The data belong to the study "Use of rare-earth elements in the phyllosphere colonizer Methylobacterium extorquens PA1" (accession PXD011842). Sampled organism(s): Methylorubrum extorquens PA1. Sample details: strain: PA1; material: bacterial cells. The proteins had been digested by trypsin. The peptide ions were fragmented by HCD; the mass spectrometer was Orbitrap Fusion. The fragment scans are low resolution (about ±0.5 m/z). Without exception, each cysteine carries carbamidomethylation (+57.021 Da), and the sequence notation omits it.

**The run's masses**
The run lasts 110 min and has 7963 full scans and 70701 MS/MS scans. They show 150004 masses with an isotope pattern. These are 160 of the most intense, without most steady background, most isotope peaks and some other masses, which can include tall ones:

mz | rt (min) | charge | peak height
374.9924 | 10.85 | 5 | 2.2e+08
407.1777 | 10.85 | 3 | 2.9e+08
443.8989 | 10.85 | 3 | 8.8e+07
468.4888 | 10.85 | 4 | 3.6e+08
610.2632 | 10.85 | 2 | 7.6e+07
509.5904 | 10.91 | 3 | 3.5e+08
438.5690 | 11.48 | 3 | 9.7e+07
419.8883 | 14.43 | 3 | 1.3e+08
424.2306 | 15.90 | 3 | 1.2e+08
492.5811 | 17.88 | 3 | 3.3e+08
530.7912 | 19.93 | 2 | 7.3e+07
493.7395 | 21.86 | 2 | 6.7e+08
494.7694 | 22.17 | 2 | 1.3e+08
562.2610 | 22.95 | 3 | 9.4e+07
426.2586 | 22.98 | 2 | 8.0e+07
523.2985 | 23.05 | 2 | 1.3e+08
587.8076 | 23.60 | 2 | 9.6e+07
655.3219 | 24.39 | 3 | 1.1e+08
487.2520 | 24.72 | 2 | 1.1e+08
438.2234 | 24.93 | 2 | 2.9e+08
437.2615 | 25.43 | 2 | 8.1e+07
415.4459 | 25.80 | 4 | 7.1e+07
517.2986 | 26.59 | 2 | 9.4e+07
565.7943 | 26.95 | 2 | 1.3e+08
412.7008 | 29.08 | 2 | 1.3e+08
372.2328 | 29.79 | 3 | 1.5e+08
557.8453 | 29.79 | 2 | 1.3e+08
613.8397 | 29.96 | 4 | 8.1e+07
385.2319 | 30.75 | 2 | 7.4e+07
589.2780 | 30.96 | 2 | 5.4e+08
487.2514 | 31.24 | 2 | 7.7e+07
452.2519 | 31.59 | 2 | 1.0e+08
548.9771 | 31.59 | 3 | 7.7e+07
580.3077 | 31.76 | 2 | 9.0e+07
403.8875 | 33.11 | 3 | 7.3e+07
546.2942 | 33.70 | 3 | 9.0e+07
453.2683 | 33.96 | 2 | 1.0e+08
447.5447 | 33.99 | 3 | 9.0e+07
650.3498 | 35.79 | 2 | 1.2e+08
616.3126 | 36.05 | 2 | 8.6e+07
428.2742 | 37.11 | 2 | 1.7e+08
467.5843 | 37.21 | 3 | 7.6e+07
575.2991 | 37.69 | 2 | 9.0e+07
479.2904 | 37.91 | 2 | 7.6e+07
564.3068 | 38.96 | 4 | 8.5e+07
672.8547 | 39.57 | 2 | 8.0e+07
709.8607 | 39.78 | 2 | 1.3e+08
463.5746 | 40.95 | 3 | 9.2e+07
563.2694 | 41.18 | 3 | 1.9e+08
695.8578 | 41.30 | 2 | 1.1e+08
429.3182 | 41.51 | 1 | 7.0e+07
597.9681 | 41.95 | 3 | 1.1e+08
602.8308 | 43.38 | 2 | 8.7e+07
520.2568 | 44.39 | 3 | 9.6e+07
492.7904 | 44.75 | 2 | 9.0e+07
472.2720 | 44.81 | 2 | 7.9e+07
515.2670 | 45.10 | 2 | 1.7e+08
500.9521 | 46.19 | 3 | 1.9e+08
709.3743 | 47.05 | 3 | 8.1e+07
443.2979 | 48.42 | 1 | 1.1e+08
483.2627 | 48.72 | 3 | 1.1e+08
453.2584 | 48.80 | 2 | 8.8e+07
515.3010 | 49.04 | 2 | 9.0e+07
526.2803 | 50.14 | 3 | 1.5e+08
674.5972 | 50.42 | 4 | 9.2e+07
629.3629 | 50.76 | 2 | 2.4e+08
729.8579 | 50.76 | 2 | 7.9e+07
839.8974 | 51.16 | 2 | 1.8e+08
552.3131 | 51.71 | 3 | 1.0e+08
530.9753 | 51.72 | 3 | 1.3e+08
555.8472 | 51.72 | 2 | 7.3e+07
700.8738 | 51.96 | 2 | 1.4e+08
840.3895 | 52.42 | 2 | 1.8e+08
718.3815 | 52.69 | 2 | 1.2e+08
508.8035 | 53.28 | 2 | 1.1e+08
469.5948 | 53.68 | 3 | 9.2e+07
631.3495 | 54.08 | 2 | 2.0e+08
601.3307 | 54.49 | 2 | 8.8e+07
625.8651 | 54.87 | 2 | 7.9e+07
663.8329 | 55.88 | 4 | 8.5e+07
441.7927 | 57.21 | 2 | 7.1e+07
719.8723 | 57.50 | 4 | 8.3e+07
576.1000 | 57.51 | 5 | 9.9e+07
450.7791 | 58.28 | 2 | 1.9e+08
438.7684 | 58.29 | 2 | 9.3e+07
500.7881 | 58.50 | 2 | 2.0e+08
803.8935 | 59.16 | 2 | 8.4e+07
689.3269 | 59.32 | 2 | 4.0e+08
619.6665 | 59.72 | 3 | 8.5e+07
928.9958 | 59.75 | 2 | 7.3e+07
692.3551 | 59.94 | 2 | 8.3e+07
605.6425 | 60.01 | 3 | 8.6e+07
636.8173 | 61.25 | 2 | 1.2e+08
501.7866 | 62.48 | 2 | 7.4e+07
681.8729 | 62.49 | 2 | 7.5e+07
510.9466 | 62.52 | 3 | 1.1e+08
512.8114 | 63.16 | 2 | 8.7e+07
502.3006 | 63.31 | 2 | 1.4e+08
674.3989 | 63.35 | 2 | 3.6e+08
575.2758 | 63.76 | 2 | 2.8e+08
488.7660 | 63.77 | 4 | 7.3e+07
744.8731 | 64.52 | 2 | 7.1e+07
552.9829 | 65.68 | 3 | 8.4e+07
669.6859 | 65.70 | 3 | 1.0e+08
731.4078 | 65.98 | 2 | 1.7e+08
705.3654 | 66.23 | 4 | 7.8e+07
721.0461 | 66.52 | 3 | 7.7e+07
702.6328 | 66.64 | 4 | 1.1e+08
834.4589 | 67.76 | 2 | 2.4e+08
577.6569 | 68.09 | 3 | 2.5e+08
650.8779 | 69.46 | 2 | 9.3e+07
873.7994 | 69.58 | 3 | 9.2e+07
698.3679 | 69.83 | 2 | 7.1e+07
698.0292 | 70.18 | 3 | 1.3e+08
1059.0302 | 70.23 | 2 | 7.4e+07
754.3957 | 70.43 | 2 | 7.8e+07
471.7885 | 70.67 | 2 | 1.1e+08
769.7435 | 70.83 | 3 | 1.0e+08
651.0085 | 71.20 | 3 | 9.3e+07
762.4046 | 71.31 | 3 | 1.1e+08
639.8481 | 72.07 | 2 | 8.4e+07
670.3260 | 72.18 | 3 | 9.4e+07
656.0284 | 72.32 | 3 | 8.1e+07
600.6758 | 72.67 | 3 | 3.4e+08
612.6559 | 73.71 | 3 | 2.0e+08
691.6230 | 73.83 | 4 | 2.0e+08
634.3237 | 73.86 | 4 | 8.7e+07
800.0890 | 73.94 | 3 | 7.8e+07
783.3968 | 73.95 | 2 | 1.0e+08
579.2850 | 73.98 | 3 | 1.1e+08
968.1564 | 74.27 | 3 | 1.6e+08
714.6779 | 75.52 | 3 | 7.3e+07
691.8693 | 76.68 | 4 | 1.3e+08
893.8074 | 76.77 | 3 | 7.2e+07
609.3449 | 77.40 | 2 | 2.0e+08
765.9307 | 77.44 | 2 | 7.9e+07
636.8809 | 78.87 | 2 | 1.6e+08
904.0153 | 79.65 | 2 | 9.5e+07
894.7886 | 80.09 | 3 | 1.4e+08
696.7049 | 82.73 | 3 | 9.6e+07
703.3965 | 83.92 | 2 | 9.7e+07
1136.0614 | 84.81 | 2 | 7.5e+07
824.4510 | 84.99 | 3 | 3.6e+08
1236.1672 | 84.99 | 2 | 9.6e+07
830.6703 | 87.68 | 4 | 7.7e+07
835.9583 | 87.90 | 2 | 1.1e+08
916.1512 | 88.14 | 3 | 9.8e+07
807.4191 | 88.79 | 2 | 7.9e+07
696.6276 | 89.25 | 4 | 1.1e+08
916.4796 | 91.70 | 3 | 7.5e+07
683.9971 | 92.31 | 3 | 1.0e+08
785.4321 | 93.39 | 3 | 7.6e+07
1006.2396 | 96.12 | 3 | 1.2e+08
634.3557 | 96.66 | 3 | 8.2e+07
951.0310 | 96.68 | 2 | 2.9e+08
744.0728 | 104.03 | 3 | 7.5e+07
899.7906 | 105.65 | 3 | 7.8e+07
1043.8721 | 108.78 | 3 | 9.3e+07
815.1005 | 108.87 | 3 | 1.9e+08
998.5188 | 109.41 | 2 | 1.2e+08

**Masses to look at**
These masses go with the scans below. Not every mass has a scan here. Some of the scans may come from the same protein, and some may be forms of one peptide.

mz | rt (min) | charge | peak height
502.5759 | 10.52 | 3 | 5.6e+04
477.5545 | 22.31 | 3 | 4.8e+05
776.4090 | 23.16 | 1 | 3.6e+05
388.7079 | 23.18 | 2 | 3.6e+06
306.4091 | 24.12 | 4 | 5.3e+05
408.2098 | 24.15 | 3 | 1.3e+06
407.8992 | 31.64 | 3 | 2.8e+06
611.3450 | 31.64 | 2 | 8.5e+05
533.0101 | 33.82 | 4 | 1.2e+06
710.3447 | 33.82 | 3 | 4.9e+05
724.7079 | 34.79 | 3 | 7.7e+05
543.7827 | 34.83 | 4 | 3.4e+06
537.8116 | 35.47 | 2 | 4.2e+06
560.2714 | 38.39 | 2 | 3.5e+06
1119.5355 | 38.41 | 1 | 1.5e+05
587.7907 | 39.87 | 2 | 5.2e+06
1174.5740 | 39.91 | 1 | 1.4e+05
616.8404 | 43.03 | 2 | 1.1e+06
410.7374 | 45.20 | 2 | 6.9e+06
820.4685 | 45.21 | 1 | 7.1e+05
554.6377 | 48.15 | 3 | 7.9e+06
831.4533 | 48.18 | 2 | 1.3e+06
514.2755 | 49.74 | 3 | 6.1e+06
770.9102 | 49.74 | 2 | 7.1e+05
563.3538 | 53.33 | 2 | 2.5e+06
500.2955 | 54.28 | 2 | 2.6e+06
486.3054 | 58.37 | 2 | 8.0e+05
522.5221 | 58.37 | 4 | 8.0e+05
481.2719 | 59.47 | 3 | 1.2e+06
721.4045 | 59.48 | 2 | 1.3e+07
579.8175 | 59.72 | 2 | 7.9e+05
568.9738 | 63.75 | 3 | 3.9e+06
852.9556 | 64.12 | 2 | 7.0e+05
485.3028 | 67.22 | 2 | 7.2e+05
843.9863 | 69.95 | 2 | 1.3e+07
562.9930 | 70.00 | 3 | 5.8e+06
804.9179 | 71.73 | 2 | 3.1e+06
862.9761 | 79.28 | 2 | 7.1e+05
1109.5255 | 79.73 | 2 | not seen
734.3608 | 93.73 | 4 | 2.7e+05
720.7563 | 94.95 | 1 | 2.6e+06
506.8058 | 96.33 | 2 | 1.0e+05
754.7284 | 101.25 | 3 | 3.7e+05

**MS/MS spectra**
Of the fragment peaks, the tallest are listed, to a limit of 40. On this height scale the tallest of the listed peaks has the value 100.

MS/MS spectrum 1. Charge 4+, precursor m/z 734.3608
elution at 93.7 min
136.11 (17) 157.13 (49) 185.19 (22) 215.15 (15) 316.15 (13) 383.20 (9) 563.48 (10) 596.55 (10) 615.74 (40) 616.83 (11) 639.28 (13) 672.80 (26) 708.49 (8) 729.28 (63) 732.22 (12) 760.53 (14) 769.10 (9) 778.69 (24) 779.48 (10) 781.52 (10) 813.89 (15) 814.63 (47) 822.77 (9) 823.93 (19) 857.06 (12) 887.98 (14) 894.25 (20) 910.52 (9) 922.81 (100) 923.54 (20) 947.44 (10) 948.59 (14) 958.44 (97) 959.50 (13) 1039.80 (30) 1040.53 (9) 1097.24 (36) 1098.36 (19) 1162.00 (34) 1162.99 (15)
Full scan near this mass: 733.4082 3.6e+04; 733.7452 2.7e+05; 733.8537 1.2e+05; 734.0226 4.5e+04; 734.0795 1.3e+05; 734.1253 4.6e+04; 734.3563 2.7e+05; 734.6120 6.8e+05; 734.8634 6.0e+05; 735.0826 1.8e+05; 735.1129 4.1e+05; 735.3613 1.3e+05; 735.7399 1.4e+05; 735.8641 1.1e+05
Candidate: ALEDALEDYAGCAVIISHDRWFLNR (confident, 99%)
Peak identities:
136.11 immonium Y
157.13 a2 or y1-H2O
185.19 b2
215.15 b4 2+
596.55 y14 3+
615.74 y15 3+ or y9 2+
639.28 y16 3+
778.69 y12 2+
813.89 y13 2+
894.25 y14 2+
922.81 y15 2+
958.44 y16 2+
1039.80 y17 2+
1097.24 y18 2+
1162.00 y19 2+

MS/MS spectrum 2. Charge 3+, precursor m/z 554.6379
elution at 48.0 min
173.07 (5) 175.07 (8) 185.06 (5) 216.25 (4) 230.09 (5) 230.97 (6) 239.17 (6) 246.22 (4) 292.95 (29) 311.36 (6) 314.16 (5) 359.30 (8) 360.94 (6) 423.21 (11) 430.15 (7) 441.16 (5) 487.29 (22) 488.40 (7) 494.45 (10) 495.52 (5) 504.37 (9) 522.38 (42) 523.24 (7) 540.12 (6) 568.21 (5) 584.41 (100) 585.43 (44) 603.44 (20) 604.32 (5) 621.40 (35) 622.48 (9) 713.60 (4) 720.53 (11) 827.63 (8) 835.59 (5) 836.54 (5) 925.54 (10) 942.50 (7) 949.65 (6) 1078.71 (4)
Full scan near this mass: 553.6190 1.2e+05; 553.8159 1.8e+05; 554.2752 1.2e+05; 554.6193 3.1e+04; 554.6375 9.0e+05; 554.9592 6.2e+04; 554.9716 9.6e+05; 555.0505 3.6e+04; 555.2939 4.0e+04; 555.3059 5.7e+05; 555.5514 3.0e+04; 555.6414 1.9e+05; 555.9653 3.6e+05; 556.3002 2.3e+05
Candidate: HTLAVVVDNEPGALAR (confident, 99%)
Peak identities:
175.07 y1
239.17 b2
246.22 y2
292.95 y6 2+
311.36 b6 2+
359.30 y3
360.94 b7 2+
423.21 b4
487.29 y5
488.40 y5 M+1
494.45 a5
504.37 b5-H2O
522.38 b5
523.24 b5 M+1
540.12 b10 2+
584.41 y6
585.43 y6 M+1
603.44 b6-H2O
604.32 b6-H2O M+1
621.40 b6
622.48 b6 M+1
720.53 b7
827.63 y8
835.59 b8
925.54 y9-NH3
942.50 y9
949.65 b9
1078.71 b10

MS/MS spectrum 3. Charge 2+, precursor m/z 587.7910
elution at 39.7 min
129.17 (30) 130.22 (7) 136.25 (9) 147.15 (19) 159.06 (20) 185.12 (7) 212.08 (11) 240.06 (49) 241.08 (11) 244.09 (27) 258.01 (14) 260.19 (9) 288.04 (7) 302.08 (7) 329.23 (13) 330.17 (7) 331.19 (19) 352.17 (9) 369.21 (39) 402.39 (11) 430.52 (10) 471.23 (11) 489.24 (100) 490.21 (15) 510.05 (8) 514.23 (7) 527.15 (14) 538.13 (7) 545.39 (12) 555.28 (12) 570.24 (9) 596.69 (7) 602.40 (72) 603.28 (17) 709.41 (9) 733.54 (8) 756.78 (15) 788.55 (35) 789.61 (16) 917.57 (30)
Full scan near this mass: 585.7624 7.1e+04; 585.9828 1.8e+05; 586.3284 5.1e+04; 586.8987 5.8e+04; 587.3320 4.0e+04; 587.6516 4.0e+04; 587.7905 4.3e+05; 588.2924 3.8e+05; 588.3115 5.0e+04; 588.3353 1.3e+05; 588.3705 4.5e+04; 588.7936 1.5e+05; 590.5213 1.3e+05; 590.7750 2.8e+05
Candidate: EQEWISASPK (confident, 99%)
Peak identities:
129.17 y1-H2O
147.15 y1
159.06 immonium W
240.06 b2-H2O
244.09 y2
258.01 b2
302.08 y6 2+
331.19 y3
369.21 b3-H2O
402.39 y4
471.23 y5-H2O
489.24 y5
490.21 y5 M+1
514.23 y9-H2O 2+
545.39 a4
555.28 b4-H2O
602.40 y6
603.28 y6 M+1
788.55 y7
789.61 y7 M+1
917.57 y8

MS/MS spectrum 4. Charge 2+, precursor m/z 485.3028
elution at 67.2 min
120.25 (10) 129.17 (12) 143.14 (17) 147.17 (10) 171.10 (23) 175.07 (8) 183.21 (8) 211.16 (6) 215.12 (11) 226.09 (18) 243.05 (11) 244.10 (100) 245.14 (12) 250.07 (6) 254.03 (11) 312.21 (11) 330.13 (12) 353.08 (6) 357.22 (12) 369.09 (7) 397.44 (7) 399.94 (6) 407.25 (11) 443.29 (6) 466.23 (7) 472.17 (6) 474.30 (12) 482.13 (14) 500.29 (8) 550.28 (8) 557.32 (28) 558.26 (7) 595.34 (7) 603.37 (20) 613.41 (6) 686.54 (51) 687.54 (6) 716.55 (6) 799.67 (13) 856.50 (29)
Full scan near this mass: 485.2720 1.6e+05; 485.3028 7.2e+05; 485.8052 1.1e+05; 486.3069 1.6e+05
Candidate: LGIESIIPK (confident, 99%)
Peak identities:
129.17 y1-H2O
143.14 a2
147.17 y1
171.10 b2
226.09 y2-H2O
244.10 y2
357.22 y3
472.17 a5
500.29 b5
557.32 y5
558.26 y5 M+1
595.34 b6-H2O
613.41 b6
686.54 y6
687.54 y6 M+1
799.67 y7
856.50 y8

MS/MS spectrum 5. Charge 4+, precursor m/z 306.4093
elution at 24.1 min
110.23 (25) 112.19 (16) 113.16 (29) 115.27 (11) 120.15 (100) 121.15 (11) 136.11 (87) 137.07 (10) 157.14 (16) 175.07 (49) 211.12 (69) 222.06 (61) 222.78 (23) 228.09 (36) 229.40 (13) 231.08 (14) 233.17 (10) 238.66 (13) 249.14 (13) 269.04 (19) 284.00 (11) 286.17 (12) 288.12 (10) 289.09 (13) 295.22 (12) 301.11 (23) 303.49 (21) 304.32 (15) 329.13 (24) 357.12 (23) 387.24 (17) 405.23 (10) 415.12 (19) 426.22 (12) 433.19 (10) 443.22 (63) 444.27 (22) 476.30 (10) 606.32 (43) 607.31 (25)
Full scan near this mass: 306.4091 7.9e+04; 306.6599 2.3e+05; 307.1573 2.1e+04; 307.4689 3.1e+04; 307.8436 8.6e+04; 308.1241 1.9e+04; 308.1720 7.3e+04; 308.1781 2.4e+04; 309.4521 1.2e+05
Candidate: AREFIYHMR (confident, 99%)
Peak identities:
120.15 immonium F
136.11 immonium Y
175.07 y1
211.12 b2-NH3
222.06 y3 2+
228.09 b2
288.12 y2-H2O
289.09 y2-NH3
329.13 a3
357.12 b3
443.22 y3
444.27 y3 M+1
606.32 y4

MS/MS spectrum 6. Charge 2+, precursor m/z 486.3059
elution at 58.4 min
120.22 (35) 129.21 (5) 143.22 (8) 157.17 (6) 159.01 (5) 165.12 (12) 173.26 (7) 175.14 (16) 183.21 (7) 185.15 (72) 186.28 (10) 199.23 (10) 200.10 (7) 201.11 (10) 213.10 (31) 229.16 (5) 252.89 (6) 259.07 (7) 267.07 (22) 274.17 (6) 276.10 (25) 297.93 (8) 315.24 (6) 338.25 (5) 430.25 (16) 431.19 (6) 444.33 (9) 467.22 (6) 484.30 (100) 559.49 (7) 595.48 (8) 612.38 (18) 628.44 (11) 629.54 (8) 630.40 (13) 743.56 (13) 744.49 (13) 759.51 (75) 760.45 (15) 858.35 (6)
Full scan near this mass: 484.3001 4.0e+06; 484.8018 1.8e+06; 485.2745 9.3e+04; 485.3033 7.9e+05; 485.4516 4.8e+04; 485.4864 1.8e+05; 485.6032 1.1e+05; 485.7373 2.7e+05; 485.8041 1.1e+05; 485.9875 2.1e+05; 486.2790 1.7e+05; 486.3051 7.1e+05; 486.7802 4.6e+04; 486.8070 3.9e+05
Candidate: VLFQPIVR (fairly confident, 90%)
Peak identities:
120.22 immonium F
157.17 y1-H2O
175.14 y1
185.15 a2
213.10 b2
274.17 y2
467.22 y4-NH3
484.30 y4
612.38 y5
759.51 y6
760.45 y6 M+1

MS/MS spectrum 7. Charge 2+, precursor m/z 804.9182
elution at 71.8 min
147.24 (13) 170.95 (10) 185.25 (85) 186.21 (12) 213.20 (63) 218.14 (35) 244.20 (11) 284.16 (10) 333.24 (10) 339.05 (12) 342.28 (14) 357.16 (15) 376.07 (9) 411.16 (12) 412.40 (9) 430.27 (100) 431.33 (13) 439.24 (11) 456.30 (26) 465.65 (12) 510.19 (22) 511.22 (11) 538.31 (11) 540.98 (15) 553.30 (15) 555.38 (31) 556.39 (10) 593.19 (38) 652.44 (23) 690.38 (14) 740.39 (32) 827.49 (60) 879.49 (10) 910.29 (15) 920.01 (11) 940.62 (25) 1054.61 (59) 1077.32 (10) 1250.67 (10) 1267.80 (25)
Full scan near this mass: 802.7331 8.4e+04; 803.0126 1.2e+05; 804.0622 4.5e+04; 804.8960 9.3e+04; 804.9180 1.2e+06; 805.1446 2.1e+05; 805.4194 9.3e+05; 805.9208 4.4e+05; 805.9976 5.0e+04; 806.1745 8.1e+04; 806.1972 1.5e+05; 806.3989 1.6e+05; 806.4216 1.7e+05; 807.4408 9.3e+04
Candidate: VLENVNLSFYPDAK (confident, 99%)
Peak identities:
147.24 y1
185.25 a2
213.20 b2
218.14 y2
333.24 y3
342.28 b3
430.27 y4
431.33 y4 M+1
439.24 b4-NH3
456.30 b4
538.31 b5-NH3
555.38 b5
556.39 b5 M+1
593.19 y5
652.44 b6-NH3
740.39 y6
827.49 y7
940.62 y8
1054.61 y9
1250.67 y11-NH3
1267.80 y11

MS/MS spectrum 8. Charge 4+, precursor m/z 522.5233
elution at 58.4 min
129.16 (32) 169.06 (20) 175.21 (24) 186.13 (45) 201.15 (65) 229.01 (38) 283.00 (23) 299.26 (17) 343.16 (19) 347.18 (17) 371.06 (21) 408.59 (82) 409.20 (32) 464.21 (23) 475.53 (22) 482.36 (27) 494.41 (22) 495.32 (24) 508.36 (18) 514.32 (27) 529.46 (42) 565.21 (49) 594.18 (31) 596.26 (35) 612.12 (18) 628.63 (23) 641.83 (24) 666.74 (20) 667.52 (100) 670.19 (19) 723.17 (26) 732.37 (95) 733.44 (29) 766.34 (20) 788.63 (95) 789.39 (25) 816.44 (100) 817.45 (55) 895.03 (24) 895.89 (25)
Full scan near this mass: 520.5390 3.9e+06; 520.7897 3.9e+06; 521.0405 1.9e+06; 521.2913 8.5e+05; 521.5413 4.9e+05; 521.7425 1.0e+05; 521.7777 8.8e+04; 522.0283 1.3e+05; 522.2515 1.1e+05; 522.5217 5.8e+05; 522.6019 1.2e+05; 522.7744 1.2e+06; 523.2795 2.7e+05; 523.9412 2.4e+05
Candidate: LGQNVIEFEHLNKAFGDR (confident, 99%)
Peak identities:
175.21 y1
299.26 b3
347.18 y3
494.41 y4 or b5-H2O
495.32 b5-NH3
508.36 b13 3+
529.46 y9 2+
565.21 y5
594.18 y10 2+
667.52 y11 2+
788.63 y13 2+
895.03 y15 2+

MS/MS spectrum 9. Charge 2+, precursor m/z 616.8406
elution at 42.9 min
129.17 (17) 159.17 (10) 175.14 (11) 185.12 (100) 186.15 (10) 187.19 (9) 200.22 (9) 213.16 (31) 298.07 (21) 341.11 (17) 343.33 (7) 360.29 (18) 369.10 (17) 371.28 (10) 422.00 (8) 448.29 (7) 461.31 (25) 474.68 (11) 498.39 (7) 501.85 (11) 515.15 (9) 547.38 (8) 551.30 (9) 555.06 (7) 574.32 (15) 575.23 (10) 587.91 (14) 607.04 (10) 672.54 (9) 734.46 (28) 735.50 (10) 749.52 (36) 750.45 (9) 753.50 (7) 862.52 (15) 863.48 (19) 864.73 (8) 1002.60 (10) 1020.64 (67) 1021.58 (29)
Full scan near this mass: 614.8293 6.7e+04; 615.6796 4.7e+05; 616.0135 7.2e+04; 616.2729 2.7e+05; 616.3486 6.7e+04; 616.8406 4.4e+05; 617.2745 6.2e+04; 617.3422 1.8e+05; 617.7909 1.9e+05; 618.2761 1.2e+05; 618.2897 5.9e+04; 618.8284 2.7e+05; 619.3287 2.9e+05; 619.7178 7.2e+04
Candidate: IVGTISDVTEAK (fairly confident, 90%)
Peak identities:
129.17 y1-H2O
185.12 a2
200.22 y2-H2O
213.16 b2
343.33 a4
371.28 b4
448.29 y4
547.38 y5
749.52 y7
750.45 y7 M+1
862.52 y8
1002.60 y10-H2O
1020.64 y10
1021.58 y10 M+1

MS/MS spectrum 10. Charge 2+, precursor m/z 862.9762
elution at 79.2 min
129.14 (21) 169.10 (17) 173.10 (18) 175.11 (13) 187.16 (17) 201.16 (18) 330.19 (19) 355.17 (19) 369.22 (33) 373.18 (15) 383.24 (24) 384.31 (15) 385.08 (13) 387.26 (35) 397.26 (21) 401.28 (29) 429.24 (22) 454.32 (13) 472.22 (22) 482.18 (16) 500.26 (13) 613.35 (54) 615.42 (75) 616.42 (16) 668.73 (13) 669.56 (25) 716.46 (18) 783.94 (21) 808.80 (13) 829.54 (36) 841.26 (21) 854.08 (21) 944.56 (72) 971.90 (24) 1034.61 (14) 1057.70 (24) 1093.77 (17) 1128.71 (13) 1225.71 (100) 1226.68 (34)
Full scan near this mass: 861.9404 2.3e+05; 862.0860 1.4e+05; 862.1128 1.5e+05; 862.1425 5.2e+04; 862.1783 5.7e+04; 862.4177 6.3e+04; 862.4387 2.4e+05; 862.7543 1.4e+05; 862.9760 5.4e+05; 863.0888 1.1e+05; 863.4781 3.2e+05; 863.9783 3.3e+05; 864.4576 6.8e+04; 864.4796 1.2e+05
Candidate: VTLDAPAIDLTPTIER (confident, 99%)
Peak identities:
173.10 a2
175.11 y1
201.16 b2
401.28 a4
429.24 b4
482.18 b5-H2O
500.26 b5
613.35 y11 2+
615.42 y5
616.42 y5 M+1
716.46 y6
829.54 y7
854.08 precursor-H2O 2+
944.56 y8
1057.70 y9
1128.71 y10
1225.71 y11
1226.68 y11 M+1

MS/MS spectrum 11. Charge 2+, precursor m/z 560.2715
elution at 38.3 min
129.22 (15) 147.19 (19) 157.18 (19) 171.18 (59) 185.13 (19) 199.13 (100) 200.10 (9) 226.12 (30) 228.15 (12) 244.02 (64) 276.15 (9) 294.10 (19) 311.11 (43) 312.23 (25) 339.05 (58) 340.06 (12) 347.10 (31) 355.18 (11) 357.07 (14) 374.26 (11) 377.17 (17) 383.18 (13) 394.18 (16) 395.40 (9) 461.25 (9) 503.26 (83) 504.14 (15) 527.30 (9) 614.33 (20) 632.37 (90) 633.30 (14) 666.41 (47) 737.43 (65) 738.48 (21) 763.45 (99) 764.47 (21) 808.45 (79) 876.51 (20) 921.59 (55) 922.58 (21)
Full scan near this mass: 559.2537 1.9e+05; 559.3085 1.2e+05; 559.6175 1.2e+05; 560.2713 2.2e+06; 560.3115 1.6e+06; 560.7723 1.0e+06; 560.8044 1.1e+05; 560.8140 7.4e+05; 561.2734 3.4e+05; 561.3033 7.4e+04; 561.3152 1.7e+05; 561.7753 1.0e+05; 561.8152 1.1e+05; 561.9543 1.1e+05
Candidate: ENIMEGVAEK (confident, 99%)
Peak identities:
129.22 y1-H2O
147.19 y1
226.12 b2-H2O
244.02 b2
276.15 y2
347.10 y3
503.26 y5
504.14 y5 M+1
614.33 y6-H2O
632.37 y6
633.30 y6 M+1
763.45 y7
764.47 y7 M+1
876.51 y8

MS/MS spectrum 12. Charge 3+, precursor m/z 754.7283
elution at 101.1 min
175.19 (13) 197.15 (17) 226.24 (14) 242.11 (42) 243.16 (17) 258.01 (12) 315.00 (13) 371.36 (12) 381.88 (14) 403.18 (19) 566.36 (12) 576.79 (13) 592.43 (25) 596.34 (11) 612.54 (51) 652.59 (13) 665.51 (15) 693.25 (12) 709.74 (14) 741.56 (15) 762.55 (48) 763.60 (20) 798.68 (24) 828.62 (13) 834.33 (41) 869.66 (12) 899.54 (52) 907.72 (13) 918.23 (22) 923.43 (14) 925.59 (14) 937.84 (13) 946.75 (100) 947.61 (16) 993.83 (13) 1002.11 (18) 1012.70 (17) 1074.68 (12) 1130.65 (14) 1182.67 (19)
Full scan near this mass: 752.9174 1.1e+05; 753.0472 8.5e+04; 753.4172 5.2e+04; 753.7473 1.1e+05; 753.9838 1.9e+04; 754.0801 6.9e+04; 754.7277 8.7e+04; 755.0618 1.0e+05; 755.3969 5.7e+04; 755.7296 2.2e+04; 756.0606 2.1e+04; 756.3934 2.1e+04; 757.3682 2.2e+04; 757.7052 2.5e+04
Candidate: GALEGPAANWLGLLHPFDVER (confident, 99%)
Peak identities:
175.19 y1
242.11 b3
371.36 b4
381.88 y6 2+
403.18 y3
596.34 b7
612.54 y16 3+
665.51 y5
741.56 y12 2+
762.55 y6
763.60 y6 M+1
798.68 y13 2+
834.33 y14 2+
869.66 y15 2+
899.54 y7
918.23 y16 2+
946.75 y17 2+
1002.11 y18-H2O 2+
1012.70 y8
1182.67 y10

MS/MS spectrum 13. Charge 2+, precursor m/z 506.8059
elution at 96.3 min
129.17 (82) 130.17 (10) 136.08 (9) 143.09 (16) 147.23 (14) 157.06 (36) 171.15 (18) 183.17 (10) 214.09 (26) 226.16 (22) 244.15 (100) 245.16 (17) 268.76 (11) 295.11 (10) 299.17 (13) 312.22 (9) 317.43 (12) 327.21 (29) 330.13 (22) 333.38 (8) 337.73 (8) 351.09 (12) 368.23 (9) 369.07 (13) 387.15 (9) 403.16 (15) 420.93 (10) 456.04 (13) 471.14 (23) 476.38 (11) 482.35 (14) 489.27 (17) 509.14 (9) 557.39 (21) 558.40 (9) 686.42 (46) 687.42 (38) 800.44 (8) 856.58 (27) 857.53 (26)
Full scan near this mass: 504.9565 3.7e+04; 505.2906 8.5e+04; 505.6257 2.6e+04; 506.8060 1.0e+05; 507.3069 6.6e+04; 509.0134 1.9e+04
Compared with scan 4, the neutral mass is about 43.01 Da heavier. The peaks in common include scan 4's y1, y2, y5, y6 and y8. Moved by the same mass: that scan's b2 to 214.09.
Candidate: (carb)-LGIESIIPK (fairly confident, 90%)
Peak identities:
129.17 a1
147.23 y1
157.06 b1
214.09 b2
226.16 y2-H2O
244.15 y2
299.17 a3
327.21 b3
557.39 y5
558.40 y5 M+1
686.42 y6
856.58 y8

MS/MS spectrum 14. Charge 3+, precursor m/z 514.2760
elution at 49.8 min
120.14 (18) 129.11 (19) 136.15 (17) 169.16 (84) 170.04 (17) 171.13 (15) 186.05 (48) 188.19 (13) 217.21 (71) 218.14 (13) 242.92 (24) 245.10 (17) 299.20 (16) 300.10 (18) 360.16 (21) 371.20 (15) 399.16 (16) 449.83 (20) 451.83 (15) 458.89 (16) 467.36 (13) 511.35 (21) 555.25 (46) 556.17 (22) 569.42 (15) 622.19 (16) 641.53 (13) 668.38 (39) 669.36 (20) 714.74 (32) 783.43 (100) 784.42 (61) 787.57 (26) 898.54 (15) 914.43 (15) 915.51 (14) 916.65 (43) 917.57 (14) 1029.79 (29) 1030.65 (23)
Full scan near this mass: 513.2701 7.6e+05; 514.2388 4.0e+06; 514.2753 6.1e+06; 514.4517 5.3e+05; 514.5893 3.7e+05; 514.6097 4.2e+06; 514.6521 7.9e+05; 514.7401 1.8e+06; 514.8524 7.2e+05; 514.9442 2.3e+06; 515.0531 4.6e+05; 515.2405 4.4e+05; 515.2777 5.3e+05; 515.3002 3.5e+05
Candidate: LGQNVIEFEHLNK (confident, 99%)
Peak identities:
120.14 immonium F
299.20 b3
449.83 y7-H2O 2+
458.89 y7 2+
511.35 y4
622.19 y10 2+
714.74 y12 2+
787.57 y6
916.65 y7
917.57 y7 M+1
1029.79 y8

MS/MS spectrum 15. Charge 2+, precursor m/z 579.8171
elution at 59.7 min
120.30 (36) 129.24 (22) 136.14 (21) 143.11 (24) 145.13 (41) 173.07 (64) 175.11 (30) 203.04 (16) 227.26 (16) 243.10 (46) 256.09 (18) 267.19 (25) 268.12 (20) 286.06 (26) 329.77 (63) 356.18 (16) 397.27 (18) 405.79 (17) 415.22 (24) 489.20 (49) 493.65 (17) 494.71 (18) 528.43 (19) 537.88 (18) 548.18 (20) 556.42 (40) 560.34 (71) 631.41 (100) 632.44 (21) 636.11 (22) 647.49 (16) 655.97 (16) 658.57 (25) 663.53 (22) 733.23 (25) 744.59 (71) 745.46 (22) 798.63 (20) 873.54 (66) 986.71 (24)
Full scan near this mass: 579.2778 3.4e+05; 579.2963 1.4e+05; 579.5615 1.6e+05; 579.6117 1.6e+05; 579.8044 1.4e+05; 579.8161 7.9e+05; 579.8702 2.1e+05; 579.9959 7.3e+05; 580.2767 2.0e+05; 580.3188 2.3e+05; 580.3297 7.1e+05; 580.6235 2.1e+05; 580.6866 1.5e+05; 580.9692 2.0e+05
Candidate: TALELAAWQR (confident, 99%)
Peak identities:
145.13 a2
173.07 b2
175.11 y1
286.06 b3
397.27 b4-H2O
415.22 b4
489.20 y3
528.43 b5
560.34 y4
631.41 y5
632.44 y5 M+1
744.59 y6
745.46 y6 M+1
873.54 y7
986.71 y8

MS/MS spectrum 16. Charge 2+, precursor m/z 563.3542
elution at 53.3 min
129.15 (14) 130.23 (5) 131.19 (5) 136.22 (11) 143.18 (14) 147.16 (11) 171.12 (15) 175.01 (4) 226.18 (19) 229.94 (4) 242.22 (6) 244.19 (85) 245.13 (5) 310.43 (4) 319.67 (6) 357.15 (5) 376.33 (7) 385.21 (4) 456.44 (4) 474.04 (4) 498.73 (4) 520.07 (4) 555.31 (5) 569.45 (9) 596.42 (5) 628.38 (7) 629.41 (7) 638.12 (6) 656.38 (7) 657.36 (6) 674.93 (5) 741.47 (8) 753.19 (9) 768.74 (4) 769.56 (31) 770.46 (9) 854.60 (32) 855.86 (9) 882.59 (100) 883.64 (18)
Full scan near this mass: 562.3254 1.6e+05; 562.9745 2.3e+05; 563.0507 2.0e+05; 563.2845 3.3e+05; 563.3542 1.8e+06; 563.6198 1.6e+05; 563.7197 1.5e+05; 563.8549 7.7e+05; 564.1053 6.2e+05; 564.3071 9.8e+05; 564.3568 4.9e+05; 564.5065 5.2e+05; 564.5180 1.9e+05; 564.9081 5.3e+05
Against scan 4, this peptide measures about 156.10 Da heavier. Shared peaks include that scan's y1, y2 and y3. Moved by the same mass: that scan's b5 to 656.38 (b6 here), b6 to 769.56 (b7 here).
Candidate: RLGIESIIPK (fairly confident, 90%)
Peak identities:
129.15 a1 or y1-H2O
147.16 y1
226.18 y2-H2O
242.22 a2
244.19 y2
357.15 y3
569.45 b5
628.38 a6
656.38 b6
741.47 a7
769.56 b7
770.46 b7 M+1
854.60 a8
882.59 b8
883.64 b8 M+1

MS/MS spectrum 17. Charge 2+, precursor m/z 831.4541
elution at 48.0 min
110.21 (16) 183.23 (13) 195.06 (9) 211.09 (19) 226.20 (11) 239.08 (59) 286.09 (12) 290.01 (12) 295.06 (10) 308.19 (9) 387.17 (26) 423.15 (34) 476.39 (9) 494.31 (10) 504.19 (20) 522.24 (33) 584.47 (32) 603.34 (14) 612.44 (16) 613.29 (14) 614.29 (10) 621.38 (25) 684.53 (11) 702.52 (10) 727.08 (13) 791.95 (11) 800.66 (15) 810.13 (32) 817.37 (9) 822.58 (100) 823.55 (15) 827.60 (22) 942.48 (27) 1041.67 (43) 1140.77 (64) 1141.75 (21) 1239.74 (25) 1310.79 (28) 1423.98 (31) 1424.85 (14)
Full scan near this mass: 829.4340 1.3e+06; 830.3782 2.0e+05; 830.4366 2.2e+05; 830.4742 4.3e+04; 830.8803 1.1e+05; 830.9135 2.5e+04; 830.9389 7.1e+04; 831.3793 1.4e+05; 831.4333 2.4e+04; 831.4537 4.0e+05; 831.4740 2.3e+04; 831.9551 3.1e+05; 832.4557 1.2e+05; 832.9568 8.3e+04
Same neutral mass as scan 2, at another charge and at about the same time. The peaks in common include scan 2's b2, b4, b5, b6, y6, y8 and y9.
Candidate: HTLAVVVDNEPGALAR (confident, 99%)
Peak identities:
211.09 a2
239.08 b2
423.15 b4
494.31 a5
504.19 b5-H2O
522.24 b5
584.47 y6
603.34 b6-H2O
621.38 b6
702.52 b7-H2O
817.37 b8-H2O
822.58 precursor-H2O 2+
827.60 y8
942.48 y9
1041.67 y10
1140.77 y11
1141.75 y11 M+1
1239.74 y12
1310.79 y13
1423.98 y14
1424.85 y14 M+1

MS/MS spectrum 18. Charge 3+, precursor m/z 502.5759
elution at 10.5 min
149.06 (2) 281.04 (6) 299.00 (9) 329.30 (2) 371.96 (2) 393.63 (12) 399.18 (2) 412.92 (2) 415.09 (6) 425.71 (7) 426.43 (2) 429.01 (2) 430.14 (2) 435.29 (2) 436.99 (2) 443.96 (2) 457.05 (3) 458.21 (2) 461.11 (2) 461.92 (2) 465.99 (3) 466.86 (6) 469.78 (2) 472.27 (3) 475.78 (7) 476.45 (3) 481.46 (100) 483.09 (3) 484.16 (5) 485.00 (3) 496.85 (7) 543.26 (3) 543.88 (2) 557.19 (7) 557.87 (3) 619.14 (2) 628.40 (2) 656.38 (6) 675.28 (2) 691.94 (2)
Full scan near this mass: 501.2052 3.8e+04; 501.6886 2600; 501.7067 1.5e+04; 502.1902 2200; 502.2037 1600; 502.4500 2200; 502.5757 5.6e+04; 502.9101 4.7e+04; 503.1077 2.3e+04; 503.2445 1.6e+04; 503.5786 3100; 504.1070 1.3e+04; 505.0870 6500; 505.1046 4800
Candidate: RLEQEGREDM(ox)AR (confident, 98%)
Peak identities:
425.71 y7 2+
481.46 y8-H2O 2+
656.38 b5

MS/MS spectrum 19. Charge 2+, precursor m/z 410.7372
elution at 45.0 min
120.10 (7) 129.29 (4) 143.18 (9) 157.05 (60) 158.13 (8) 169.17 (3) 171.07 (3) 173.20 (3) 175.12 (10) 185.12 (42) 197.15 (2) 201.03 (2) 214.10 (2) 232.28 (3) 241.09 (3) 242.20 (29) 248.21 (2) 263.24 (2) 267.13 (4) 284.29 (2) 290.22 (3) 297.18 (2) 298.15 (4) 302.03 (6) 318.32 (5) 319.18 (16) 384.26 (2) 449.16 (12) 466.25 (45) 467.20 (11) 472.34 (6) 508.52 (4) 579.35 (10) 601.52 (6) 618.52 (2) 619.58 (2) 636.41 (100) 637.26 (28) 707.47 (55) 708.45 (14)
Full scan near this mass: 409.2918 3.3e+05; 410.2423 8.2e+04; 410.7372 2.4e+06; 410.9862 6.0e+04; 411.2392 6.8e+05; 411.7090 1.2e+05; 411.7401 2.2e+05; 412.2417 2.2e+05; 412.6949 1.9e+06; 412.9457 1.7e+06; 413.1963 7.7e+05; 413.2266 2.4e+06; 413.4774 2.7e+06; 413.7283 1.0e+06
Candidate: IAGLFSGR (confident, 99%)
Peak identities:
120.10 immonium F
157.05 a2
175.12 y1
185.12 b2
232.28 y2
242.20 b3
290.22 y5 2+
319.18 y3
449.16 y4-NH3
466.25 y4
467.20 y4 M+1
579.35 y5
636.41 y6
637.26 y6 M+1
707.47 y7
708.45 y7 M+1

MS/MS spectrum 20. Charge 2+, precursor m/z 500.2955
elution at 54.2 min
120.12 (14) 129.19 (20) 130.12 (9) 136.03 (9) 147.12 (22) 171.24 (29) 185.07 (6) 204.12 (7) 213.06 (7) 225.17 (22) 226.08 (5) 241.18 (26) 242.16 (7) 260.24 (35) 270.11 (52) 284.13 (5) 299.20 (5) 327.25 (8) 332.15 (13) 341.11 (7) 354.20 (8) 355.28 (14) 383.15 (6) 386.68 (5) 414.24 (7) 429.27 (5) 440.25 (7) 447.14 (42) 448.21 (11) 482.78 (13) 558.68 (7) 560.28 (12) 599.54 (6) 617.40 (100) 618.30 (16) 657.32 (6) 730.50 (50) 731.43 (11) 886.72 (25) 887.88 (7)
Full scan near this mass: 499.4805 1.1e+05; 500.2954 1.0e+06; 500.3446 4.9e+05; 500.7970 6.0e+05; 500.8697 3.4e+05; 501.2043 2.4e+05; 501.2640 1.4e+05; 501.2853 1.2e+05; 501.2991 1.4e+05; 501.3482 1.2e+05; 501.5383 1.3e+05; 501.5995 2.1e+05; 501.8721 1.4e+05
Candidate: IGVLGIN(deam)GAGK (confident, 99%)
Peak identities:
129.19 y1-H2O
147.12 y1
171.24 b2
204.12 y2
270.11 b3
332.15 y4
355.28 a4
383.15 b4
429.27 y5-H2O
440.25 b5
447.14 y5
448.21 y5 M+1
560.28 y6
617.40 y7
618.30 y7 M+1
730.50 y8
731.43 y8 M+1
886.72 y10
887.88 y10 M+1

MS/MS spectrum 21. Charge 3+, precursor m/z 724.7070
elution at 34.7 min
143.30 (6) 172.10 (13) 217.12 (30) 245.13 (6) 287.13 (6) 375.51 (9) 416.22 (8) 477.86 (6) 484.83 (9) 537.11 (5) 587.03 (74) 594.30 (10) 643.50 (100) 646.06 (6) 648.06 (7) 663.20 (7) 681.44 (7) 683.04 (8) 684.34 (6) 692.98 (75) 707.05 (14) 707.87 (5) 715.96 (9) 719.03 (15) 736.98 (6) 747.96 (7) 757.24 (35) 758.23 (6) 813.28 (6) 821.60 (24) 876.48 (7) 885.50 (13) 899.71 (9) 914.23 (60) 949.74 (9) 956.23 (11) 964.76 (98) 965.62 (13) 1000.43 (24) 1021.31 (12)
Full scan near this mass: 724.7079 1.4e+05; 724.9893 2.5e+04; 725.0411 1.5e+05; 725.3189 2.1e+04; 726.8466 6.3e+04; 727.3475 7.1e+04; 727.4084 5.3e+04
Candidate: MITGQEKPDGGRIEVGETVR (confident, 99%)
Peak identities:
217.12 a2
245.13 b2
375.51 y3
587.03 y11 2+
643.50 y18 3+
692.98 y13 2+
719.03 precursor-H2O 3+
757.24 y14 2+ or b14 2+
821.60 y15 2+
876.48 y16-H2O 2+
885.50 b8 or y16 2+
899.71 b17 2+
914.23 y17 2+
964.76 y18 2+
1000.43 b9
1021.31 y19 2+

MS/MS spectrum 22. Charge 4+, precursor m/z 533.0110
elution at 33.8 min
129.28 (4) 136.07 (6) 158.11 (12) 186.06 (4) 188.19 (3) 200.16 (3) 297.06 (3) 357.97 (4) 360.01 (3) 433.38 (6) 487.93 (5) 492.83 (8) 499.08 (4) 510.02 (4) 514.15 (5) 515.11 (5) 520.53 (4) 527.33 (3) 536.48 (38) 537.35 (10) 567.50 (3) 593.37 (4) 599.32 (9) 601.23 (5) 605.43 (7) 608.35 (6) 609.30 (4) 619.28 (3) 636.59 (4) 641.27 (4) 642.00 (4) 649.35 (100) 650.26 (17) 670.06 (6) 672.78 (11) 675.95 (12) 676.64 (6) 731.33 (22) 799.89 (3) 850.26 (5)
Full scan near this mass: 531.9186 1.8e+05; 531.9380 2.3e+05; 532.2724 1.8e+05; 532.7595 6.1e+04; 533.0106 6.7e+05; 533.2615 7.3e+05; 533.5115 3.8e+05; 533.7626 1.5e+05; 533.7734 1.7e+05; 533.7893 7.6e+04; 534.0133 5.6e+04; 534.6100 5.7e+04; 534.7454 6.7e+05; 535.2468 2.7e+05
Candidate: NAMNTHYPEPTRIESVNR (confident, 99%)
Peak identities:
136.07 immonium Y
158.11 a2 or y1-NH3
186.06 b2
514.15 b5-H2O
536.48 y9 2+
599.32 y15-H2O 3+ or y15-NH3 3+
649.35 y11 2+
672.78 y17 3+
731.33 y12 2+

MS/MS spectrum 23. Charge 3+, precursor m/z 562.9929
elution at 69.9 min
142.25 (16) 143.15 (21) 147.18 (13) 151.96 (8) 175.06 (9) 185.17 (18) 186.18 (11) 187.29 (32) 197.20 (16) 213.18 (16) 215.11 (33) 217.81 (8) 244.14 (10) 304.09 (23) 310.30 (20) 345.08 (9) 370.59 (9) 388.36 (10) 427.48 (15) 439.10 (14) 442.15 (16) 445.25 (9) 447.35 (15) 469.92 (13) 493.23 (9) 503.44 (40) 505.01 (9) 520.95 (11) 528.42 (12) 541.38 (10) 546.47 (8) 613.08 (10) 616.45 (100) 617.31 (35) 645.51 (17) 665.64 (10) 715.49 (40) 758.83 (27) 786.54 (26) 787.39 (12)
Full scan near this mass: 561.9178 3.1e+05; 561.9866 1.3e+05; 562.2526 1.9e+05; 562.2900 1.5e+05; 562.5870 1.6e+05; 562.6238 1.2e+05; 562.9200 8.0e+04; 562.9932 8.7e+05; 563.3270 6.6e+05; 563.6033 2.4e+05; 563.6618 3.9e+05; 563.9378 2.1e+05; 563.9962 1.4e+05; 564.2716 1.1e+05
Candidate: ITIVTTGTNAVIDQIK (confident, 99%)
Peak identities:
147.18 y1
187.29 a2
197.20 b2-H2O
215.11 b2
310.30 b3-H2O
388.36 y3
427.48 b4
503.44 y4
528.42 b5
616.45 y5
617.31 y5 M+1
715.49 y6
786.54 y7
787.39 y7 M+1

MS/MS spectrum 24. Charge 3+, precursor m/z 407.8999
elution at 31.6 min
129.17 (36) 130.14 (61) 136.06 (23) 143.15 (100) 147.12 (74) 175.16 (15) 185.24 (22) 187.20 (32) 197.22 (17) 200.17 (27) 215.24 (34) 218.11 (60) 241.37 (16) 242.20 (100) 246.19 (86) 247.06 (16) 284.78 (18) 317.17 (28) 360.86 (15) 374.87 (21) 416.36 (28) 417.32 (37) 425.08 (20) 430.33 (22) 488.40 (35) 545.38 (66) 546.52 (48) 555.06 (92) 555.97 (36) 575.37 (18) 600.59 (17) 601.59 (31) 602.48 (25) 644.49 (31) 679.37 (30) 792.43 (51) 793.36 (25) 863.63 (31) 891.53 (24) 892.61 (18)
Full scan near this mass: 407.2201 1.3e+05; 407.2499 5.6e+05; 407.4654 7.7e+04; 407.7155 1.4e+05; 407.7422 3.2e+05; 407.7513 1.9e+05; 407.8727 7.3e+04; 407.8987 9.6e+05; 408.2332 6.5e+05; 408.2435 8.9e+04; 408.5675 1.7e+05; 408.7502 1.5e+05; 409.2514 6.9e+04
Candidate: ITRYEELVAK (confident, 99%)
Peak identities:
129.17 y1-H2O
136.06 immonium Y
147.12 y1
187.20 a2
197.22 b2-H2O
200.17 y2-H2O
215.24 b2
218.11 y2
317.17 y3
430.33 y4
555.06 y9 2+
792.43 b6
793.36 b6 M+1

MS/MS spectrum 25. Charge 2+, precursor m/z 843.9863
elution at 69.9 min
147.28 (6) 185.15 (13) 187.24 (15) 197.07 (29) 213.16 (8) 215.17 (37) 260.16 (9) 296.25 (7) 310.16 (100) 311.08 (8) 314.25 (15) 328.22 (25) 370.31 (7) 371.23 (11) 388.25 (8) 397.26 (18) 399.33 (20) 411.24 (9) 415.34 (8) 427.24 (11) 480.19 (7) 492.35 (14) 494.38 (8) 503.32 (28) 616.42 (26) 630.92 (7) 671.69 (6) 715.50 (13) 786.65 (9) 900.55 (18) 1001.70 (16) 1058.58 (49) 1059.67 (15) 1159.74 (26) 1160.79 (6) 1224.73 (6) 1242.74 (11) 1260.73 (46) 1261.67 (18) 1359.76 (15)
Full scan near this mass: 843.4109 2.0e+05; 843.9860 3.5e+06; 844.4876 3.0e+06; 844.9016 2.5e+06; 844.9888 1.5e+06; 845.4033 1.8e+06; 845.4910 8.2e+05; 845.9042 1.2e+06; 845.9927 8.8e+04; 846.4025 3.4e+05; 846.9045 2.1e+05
Same neutral mass as scan 23, at another charge and at about the same time. Shared peaks include scan 23's b2, b4, y1, y3, y4, y5, y6 and y7.
Candidate: ITIVTTGTNAVIDQIK (confident, 99%)
Peak identities:
147.28 y1
187.24 a2
197.07 b2-H2O
215.17 b2
260.16 y2
310.16 b3-H2O
328.22 b3
370.31 y3-H2O
371.23 y3-NH3
388.25 y3
399.33 a4
427.24 b4
492.35 y9-H2O 2+
503.32 y4
616.42 y5
630.92 y12 2+
671.69 y13-H2O 2+
715.50 y6
786.65 y7
900.55 y8
1001.70 y9
1058.58 y10
1059.67 y10 M+1
1159.74 y11
1160.79 y11 M+1
1242.74 y12-H2O
1260.73 y12
1261.67 y12 M+1
1359.76 y13

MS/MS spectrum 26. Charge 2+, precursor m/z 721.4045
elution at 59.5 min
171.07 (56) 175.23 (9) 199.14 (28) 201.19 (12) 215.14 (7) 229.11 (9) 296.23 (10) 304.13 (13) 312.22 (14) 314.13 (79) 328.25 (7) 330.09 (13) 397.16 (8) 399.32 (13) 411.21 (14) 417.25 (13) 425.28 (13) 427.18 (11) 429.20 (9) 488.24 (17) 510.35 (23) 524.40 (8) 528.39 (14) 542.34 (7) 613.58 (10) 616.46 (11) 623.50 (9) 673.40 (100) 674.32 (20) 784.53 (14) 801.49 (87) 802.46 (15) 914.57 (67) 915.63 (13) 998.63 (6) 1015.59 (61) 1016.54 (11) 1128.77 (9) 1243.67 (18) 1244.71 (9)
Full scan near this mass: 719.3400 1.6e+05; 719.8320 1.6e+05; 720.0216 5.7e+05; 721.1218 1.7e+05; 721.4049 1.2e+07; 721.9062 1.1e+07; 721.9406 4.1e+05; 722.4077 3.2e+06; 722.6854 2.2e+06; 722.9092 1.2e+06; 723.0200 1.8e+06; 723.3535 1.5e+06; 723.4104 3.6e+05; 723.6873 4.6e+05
Candidate: VVDLTLQGQALER (confident, 99%)
Peak identities:
171.07 a2
175.23 y1
199.14 b2
296.23 b3-H2O
304.13 y2
314.13 b3
328.25 y6-H2O 2+
399.32 a4 or y3-H2O
417.25 y3
427.18 b4
488.24 y4
510.35 b5-H2O
528.39 b5
616.46 y5
673.40 y6
674.32 y6 M+1
801.49 y7
802.46 y7 M+1
914.57 y8
915.63 y8 M+1
998.63 y9-NH3
1015.59 y9
1016.54 y9 M+1
1128.77 y10
1243.67 y11
1244.71 y11 M+1

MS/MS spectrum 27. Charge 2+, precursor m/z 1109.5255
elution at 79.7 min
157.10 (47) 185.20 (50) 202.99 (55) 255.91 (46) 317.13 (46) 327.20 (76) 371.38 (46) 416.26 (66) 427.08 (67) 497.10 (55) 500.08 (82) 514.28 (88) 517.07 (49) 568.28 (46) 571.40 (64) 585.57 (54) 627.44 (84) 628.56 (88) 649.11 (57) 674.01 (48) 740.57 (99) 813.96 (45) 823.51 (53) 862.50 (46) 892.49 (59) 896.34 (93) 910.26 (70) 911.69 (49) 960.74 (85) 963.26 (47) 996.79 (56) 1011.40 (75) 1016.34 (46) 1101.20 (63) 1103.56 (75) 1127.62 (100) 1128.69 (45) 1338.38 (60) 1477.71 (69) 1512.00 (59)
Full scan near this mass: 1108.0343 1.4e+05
Candidate: ALEDALEDYAGCAVIISHDR (fairly confident, 90%)
Peak identities:
157.10 a2 or y1-H2O
185.20 b2
427.08 y3
500.08 b5
514.28 y4
627.44 y5
740.57 y6
1127.62 y10
1128.69 y10 M+1

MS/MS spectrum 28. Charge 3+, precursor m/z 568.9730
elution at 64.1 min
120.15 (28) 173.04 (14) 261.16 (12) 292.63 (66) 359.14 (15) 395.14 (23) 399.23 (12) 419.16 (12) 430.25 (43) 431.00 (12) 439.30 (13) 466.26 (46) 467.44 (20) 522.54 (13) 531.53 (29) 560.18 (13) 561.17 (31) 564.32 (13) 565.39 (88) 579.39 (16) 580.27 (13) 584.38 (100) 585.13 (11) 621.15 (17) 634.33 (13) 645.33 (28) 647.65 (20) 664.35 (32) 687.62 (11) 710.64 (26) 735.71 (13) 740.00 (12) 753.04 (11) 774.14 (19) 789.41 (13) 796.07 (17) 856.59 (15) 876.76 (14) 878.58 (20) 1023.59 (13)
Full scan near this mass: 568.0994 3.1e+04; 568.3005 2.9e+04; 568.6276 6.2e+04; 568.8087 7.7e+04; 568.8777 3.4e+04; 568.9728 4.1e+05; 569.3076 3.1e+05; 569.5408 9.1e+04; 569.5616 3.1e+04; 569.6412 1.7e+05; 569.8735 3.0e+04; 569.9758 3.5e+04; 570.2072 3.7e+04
Relative to scan 17, the neutral mass is about 43.00 Da heavier. Recurring here: scan 17's y6. Shifted by that mass: scan 17's b4 to 466.26, b5 to 565.39, b6 to 664.35.
Candidate: (carb)-HTLAVVVDNEPGALAR (leaning, 75%)
Peak identities:
292.63 y6 2+
359.14 y3
395.14 b3
430.25 y4
466.26 b4
467.44 b4 M+1
561.17 b10 2+
565.39 b5
584.38 y6
664.35 b6
878.58 b8

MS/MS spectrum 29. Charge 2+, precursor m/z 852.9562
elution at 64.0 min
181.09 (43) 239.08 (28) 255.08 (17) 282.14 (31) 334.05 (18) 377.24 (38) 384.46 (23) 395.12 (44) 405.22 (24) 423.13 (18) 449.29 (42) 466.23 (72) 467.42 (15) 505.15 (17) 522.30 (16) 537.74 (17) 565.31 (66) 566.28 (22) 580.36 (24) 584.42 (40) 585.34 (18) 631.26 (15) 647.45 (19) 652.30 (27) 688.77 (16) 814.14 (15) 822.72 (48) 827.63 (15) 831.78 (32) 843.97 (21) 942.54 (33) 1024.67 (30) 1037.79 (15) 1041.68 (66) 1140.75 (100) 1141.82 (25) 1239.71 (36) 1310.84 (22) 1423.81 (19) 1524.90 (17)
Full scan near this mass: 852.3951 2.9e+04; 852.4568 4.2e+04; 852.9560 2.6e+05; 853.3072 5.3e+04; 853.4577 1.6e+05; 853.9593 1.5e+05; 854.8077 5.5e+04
Compared with scan 17, the neutral mass is about 43.00 Da heavier. The peaks in common include scan 17's y6, y8, y9, y10, y11, y12, y13 and y14. Shifted by that mass: that scan's b2 to 282.14, b4 to 466.23, b5 to 565.31.
Candidate: (carb)-HTLAVVVDNEPGALAR (fairly confident, 90%)
Peak identities:
181.09 b1
282.14 b2
377.24 b3-H2O
395.12 b3
405.22 y8-H2O 2+
466.23 b4
467.42 b4 M+1
565.31 b5
566.28 b5 M+1
584.42 y6
585.34 y6 M+1
827.63 y8
843.97 precursor-H2O 2+
942.54 y9
1041.68 y10
1140.75 y11
1141.82 y11 M+1
1239.71 y12
1310.84 y13
1423.81 y14
1524.90 y15

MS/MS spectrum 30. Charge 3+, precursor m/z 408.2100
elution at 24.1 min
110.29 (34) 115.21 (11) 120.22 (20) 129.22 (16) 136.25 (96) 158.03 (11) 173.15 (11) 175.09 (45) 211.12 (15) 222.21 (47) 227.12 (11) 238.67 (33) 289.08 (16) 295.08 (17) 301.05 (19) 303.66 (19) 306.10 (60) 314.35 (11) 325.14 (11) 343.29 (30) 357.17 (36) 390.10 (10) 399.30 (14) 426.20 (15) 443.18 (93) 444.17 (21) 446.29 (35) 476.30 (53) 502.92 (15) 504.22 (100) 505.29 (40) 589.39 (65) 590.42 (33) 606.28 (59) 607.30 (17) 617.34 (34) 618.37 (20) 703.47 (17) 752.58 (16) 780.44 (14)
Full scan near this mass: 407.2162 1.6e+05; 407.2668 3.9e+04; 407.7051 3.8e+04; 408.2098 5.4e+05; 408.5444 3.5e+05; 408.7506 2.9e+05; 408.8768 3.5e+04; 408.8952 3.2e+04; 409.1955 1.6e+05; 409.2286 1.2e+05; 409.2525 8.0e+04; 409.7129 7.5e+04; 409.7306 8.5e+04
Same neutral mass as scan 5, in a different charge state and at about the same time. Shared peaks include scan 5's b3, y1, y3, y3 2+ and y4.
Candidate: AREFIYHMR (confident, 99%)
Peak identities:
136.25 immonium Y
158.03 y1-NH3
175.09 y1
211.12 b2-NH3
222.21 y3 2+
289.08 y2-NH3
303.66 y4 2+
306.10 y2
357.17 b3
426.20 y3-NH3
443.18 y3
444.17 y3 M+1
504.22 b4
505.29 b4 M+1
606.28 y4
607.30 y4 M+1
617.34 b5
780.44 b6

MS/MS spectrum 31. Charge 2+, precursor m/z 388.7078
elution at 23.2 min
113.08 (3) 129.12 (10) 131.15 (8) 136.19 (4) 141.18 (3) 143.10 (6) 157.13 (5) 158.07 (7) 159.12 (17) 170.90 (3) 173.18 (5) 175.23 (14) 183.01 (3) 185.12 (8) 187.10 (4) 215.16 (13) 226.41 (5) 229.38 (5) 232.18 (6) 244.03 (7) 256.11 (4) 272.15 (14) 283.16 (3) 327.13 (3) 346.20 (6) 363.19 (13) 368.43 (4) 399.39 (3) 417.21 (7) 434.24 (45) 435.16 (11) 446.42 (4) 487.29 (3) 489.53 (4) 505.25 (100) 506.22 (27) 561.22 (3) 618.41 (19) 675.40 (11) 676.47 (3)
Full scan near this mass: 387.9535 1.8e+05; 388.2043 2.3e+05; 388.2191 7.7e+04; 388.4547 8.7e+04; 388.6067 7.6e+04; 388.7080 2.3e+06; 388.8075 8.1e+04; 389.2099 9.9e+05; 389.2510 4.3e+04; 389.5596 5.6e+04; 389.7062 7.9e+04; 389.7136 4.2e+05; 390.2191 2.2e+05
Candidate: TGIAAMGR (confident, 99%)
Peak identities:
131.15 a2
141.18 b2-H2O
157.13 y1-H2O
158.07 y1-NH3
159.12 b2
175.23 y1
215.16 y2-NH3
232.18 y2
272.15 b3
346.20 y3-NH3
363.19 y3
417.21 y4-NH3
434.24 y4
435.16 y4 M+1
487.29 y5-H2O
505.25 y5
506.22 y5 M+1
618.41 y6
675.40 y7
676.47 y7 M+1

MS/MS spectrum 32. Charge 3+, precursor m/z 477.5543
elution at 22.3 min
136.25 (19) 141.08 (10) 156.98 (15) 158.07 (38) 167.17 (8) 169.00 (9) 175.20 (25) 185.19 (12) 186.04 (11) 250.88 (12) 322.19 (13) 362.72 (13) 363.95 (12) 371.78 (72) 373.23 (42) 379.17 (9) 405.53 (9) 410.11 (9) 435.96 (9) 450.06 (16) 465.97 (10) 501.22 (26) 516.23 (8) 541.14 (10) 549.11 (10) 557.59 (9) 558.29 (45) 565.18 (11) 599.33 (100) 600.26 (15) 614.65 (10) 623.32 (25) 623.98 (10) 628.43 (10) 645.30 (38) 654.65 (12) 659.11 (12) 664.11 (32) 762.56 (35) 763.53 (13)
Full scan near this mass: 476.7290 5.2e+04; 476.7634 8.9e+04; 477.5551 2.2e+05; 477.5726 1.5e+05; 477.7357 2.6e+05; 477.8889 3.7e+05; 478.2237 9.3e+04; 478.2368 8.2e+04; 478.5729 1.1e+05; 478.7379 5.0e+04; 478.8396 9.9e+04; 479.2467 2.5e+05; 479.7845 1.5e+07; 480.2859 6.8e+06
Candidate: NAMNTHYPEPTR (confident, 99%)
Peak identities:
136.25 immonium Y
158.07 a2
169.00 b2-NH3
175.20 y1
373.23 y3
501.22 y8 2+
599.33 y5
600.26 y5 M+1
623.32 y10 2+
659.11 y11 2+
762.56 y6
763.53 y6 M+1

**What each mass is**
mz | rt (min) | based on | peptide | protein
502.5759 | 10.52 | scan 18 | RLEQEGREDM(ox)AR | ettA
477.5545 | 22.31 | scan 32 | NAMNTHYPEPTR | ilvN
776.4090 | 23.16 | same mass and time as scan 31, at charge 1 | TGIAAMGR | ilvN
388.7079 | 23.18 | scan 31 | TGIAAMGR | ilvN
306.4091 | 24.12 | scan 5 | AREFIYHMR | ettA
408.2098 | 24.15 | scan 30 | AREFIYHMR | ettA
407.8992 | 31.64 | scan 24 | ITRYEELVAK | ettA
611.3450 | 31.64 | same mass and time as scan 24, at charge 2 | ITRYEELVAK | ettA
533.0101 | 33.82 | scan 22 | NAMNTHYPEPTRIESVNR | ilvN
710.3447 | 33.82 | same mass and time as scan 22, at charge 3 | NAMNTHYPEPTRIESVNR | ilvN
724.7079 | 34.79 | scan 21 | MITGQEKPDGGRIEVGETVR | ettA
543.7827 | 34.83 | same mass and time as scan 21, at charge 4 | MITGQEKPDGGRIEVGETVR | ettA
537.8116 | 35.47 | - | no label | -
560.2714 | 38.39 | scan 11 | ENIMEGVAEK | ettA
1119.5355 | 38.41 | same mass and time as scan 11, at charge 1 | ENIMEGVAEK | ettA
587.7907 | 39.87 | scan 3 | EQEWISASPK | ettA
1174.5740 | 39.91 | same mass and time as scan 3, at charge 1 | EQEWISASPK | ettA
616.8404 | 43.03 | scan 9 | IVGTISDVTEAK | Diguanylate cyclase (GGDEF domain)/phosphodiesterase (EAL domain) with PAS/PAC and GAF sensor domains (A0A2N9ATH2)
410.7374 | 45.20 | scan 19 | IAGLFSGR | ilvN
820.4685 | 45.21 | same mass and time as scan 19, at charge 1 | IAGLFSGR | ilvN
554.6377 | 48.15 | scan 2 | HTLAVVVDNEPGALAR | ilvN
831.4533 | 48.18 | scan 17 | HTLAVVVDNEPGALAR | ilvN
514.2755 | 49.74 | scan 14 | LGQNVIEFEHLNK | ettA
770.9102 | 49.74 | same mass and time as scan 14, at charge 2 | LGQNVIEFEHLNK | ettA
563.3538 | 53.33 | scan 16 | RLGIESIIPK | ettA
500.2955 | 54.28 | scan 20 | IGVLGIN(deam)GAGK | ettA
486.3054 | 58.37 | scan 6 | VLFQPIVR | Diguanylate cyclase (GGDEF domain)/phosphodiesterase (EAL domain) with PAS/PAC and GAF sensor domains (A0A2N9ATH2)
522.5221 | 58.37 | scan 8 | LGQNVIEFEHLNKAFGDR | ettA
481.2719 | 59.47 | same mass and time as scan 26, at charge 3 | VVDLTLQGQALER | ilvN
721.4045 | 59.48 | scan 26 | VVDLTLQGQALER | ilvN
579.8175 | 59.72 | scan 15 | TALELAAWQR | Diguanylate cyclase (GGDEF domain)/phosphodiesterase (EAL domain) with PAS/PAC and GAF sensor domains (A0A2N9ATH2)
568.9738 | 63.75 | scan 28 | (carb)-HTLAVVVDNEPGALAR (uncertain) | ilvN, if the peptide is right
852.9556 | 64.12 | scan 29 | (carb)-HTLAVVVDNEPGALAR | ilvN
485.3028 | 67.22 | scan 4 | LGIESIIPK | ettA
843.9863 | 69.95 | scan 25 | ITIVTTGTNAVIDQIK | ilvN
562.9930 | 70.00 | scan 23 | ITIVTTGTNAVIDQIK | ilvN
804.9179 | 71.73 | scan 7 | VLENVNLSFYPDAK | ettA
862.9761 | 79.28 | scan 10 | VTLDAPAIDLTPTIER | Diguanylate cyclase (GGDEF domain)/phosphodiesterase (EAL domain) with PAS/PAC and GAF sensor domains (A0A2N9ATH2)
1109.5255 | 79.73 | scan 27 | ALEDALEDYAGCAVIISHDR | ettA
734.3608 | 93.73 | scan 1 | ALEDALEDYAGCAVIISHDRWFLNR | ettA
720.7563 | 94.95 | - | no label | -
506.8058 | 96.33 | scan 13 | (carb)-LGIESIIPK | ettA
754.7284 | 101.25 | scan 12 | GALEGPAANWLGLLHPFDVER | Diguanylate cyclase (GGDEF domain)/phosphodiesterase (EAL domain) with PAS/PAC and GAF sensor domains (A0A2N9ATH2)

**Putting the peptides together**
- Scans 1, 3, 4, 5, 7, 8, 11, 13, 14, 16, 18, 20, 21, 24, 27 and 30: 14 peptides of Energy-dependent translational throttle protein EttA (ettA, A0A1S1P0Y7, Methylorubrum extorquens). These scans cover residues 2-10, 22-46, 89-98, 249-260, 267-276, 286-295, 314-331, 363-382, 477-501 and 532-541 of its 550 residues.
- Scans 2, 17, 19, 22, 23, 25, 26, 29, 31 and 32: 7 peptides of Acetolactate synthase small subunit (ilvN, A0A1S1P219, Methylorubrum extorquens). These scans cover residues 2-43, 64-79, 91-103 and 168-175 of its 180 residues. Scan 28 may belong here too.
- Scans 6, 9, 10, 12 and 15: 5 peptides of Diguanylate cyclase (GGDEF domain)/phosphodiesterase (EAL domain) with PAS/PAC and GAF sensor domains (TK0001_3898, A0A2N9ATH2, Methylorubrum extorquens). These scans cover residues 146-161, 553-573, 622-633, 843-850 and 899-908 of its 1082 residues.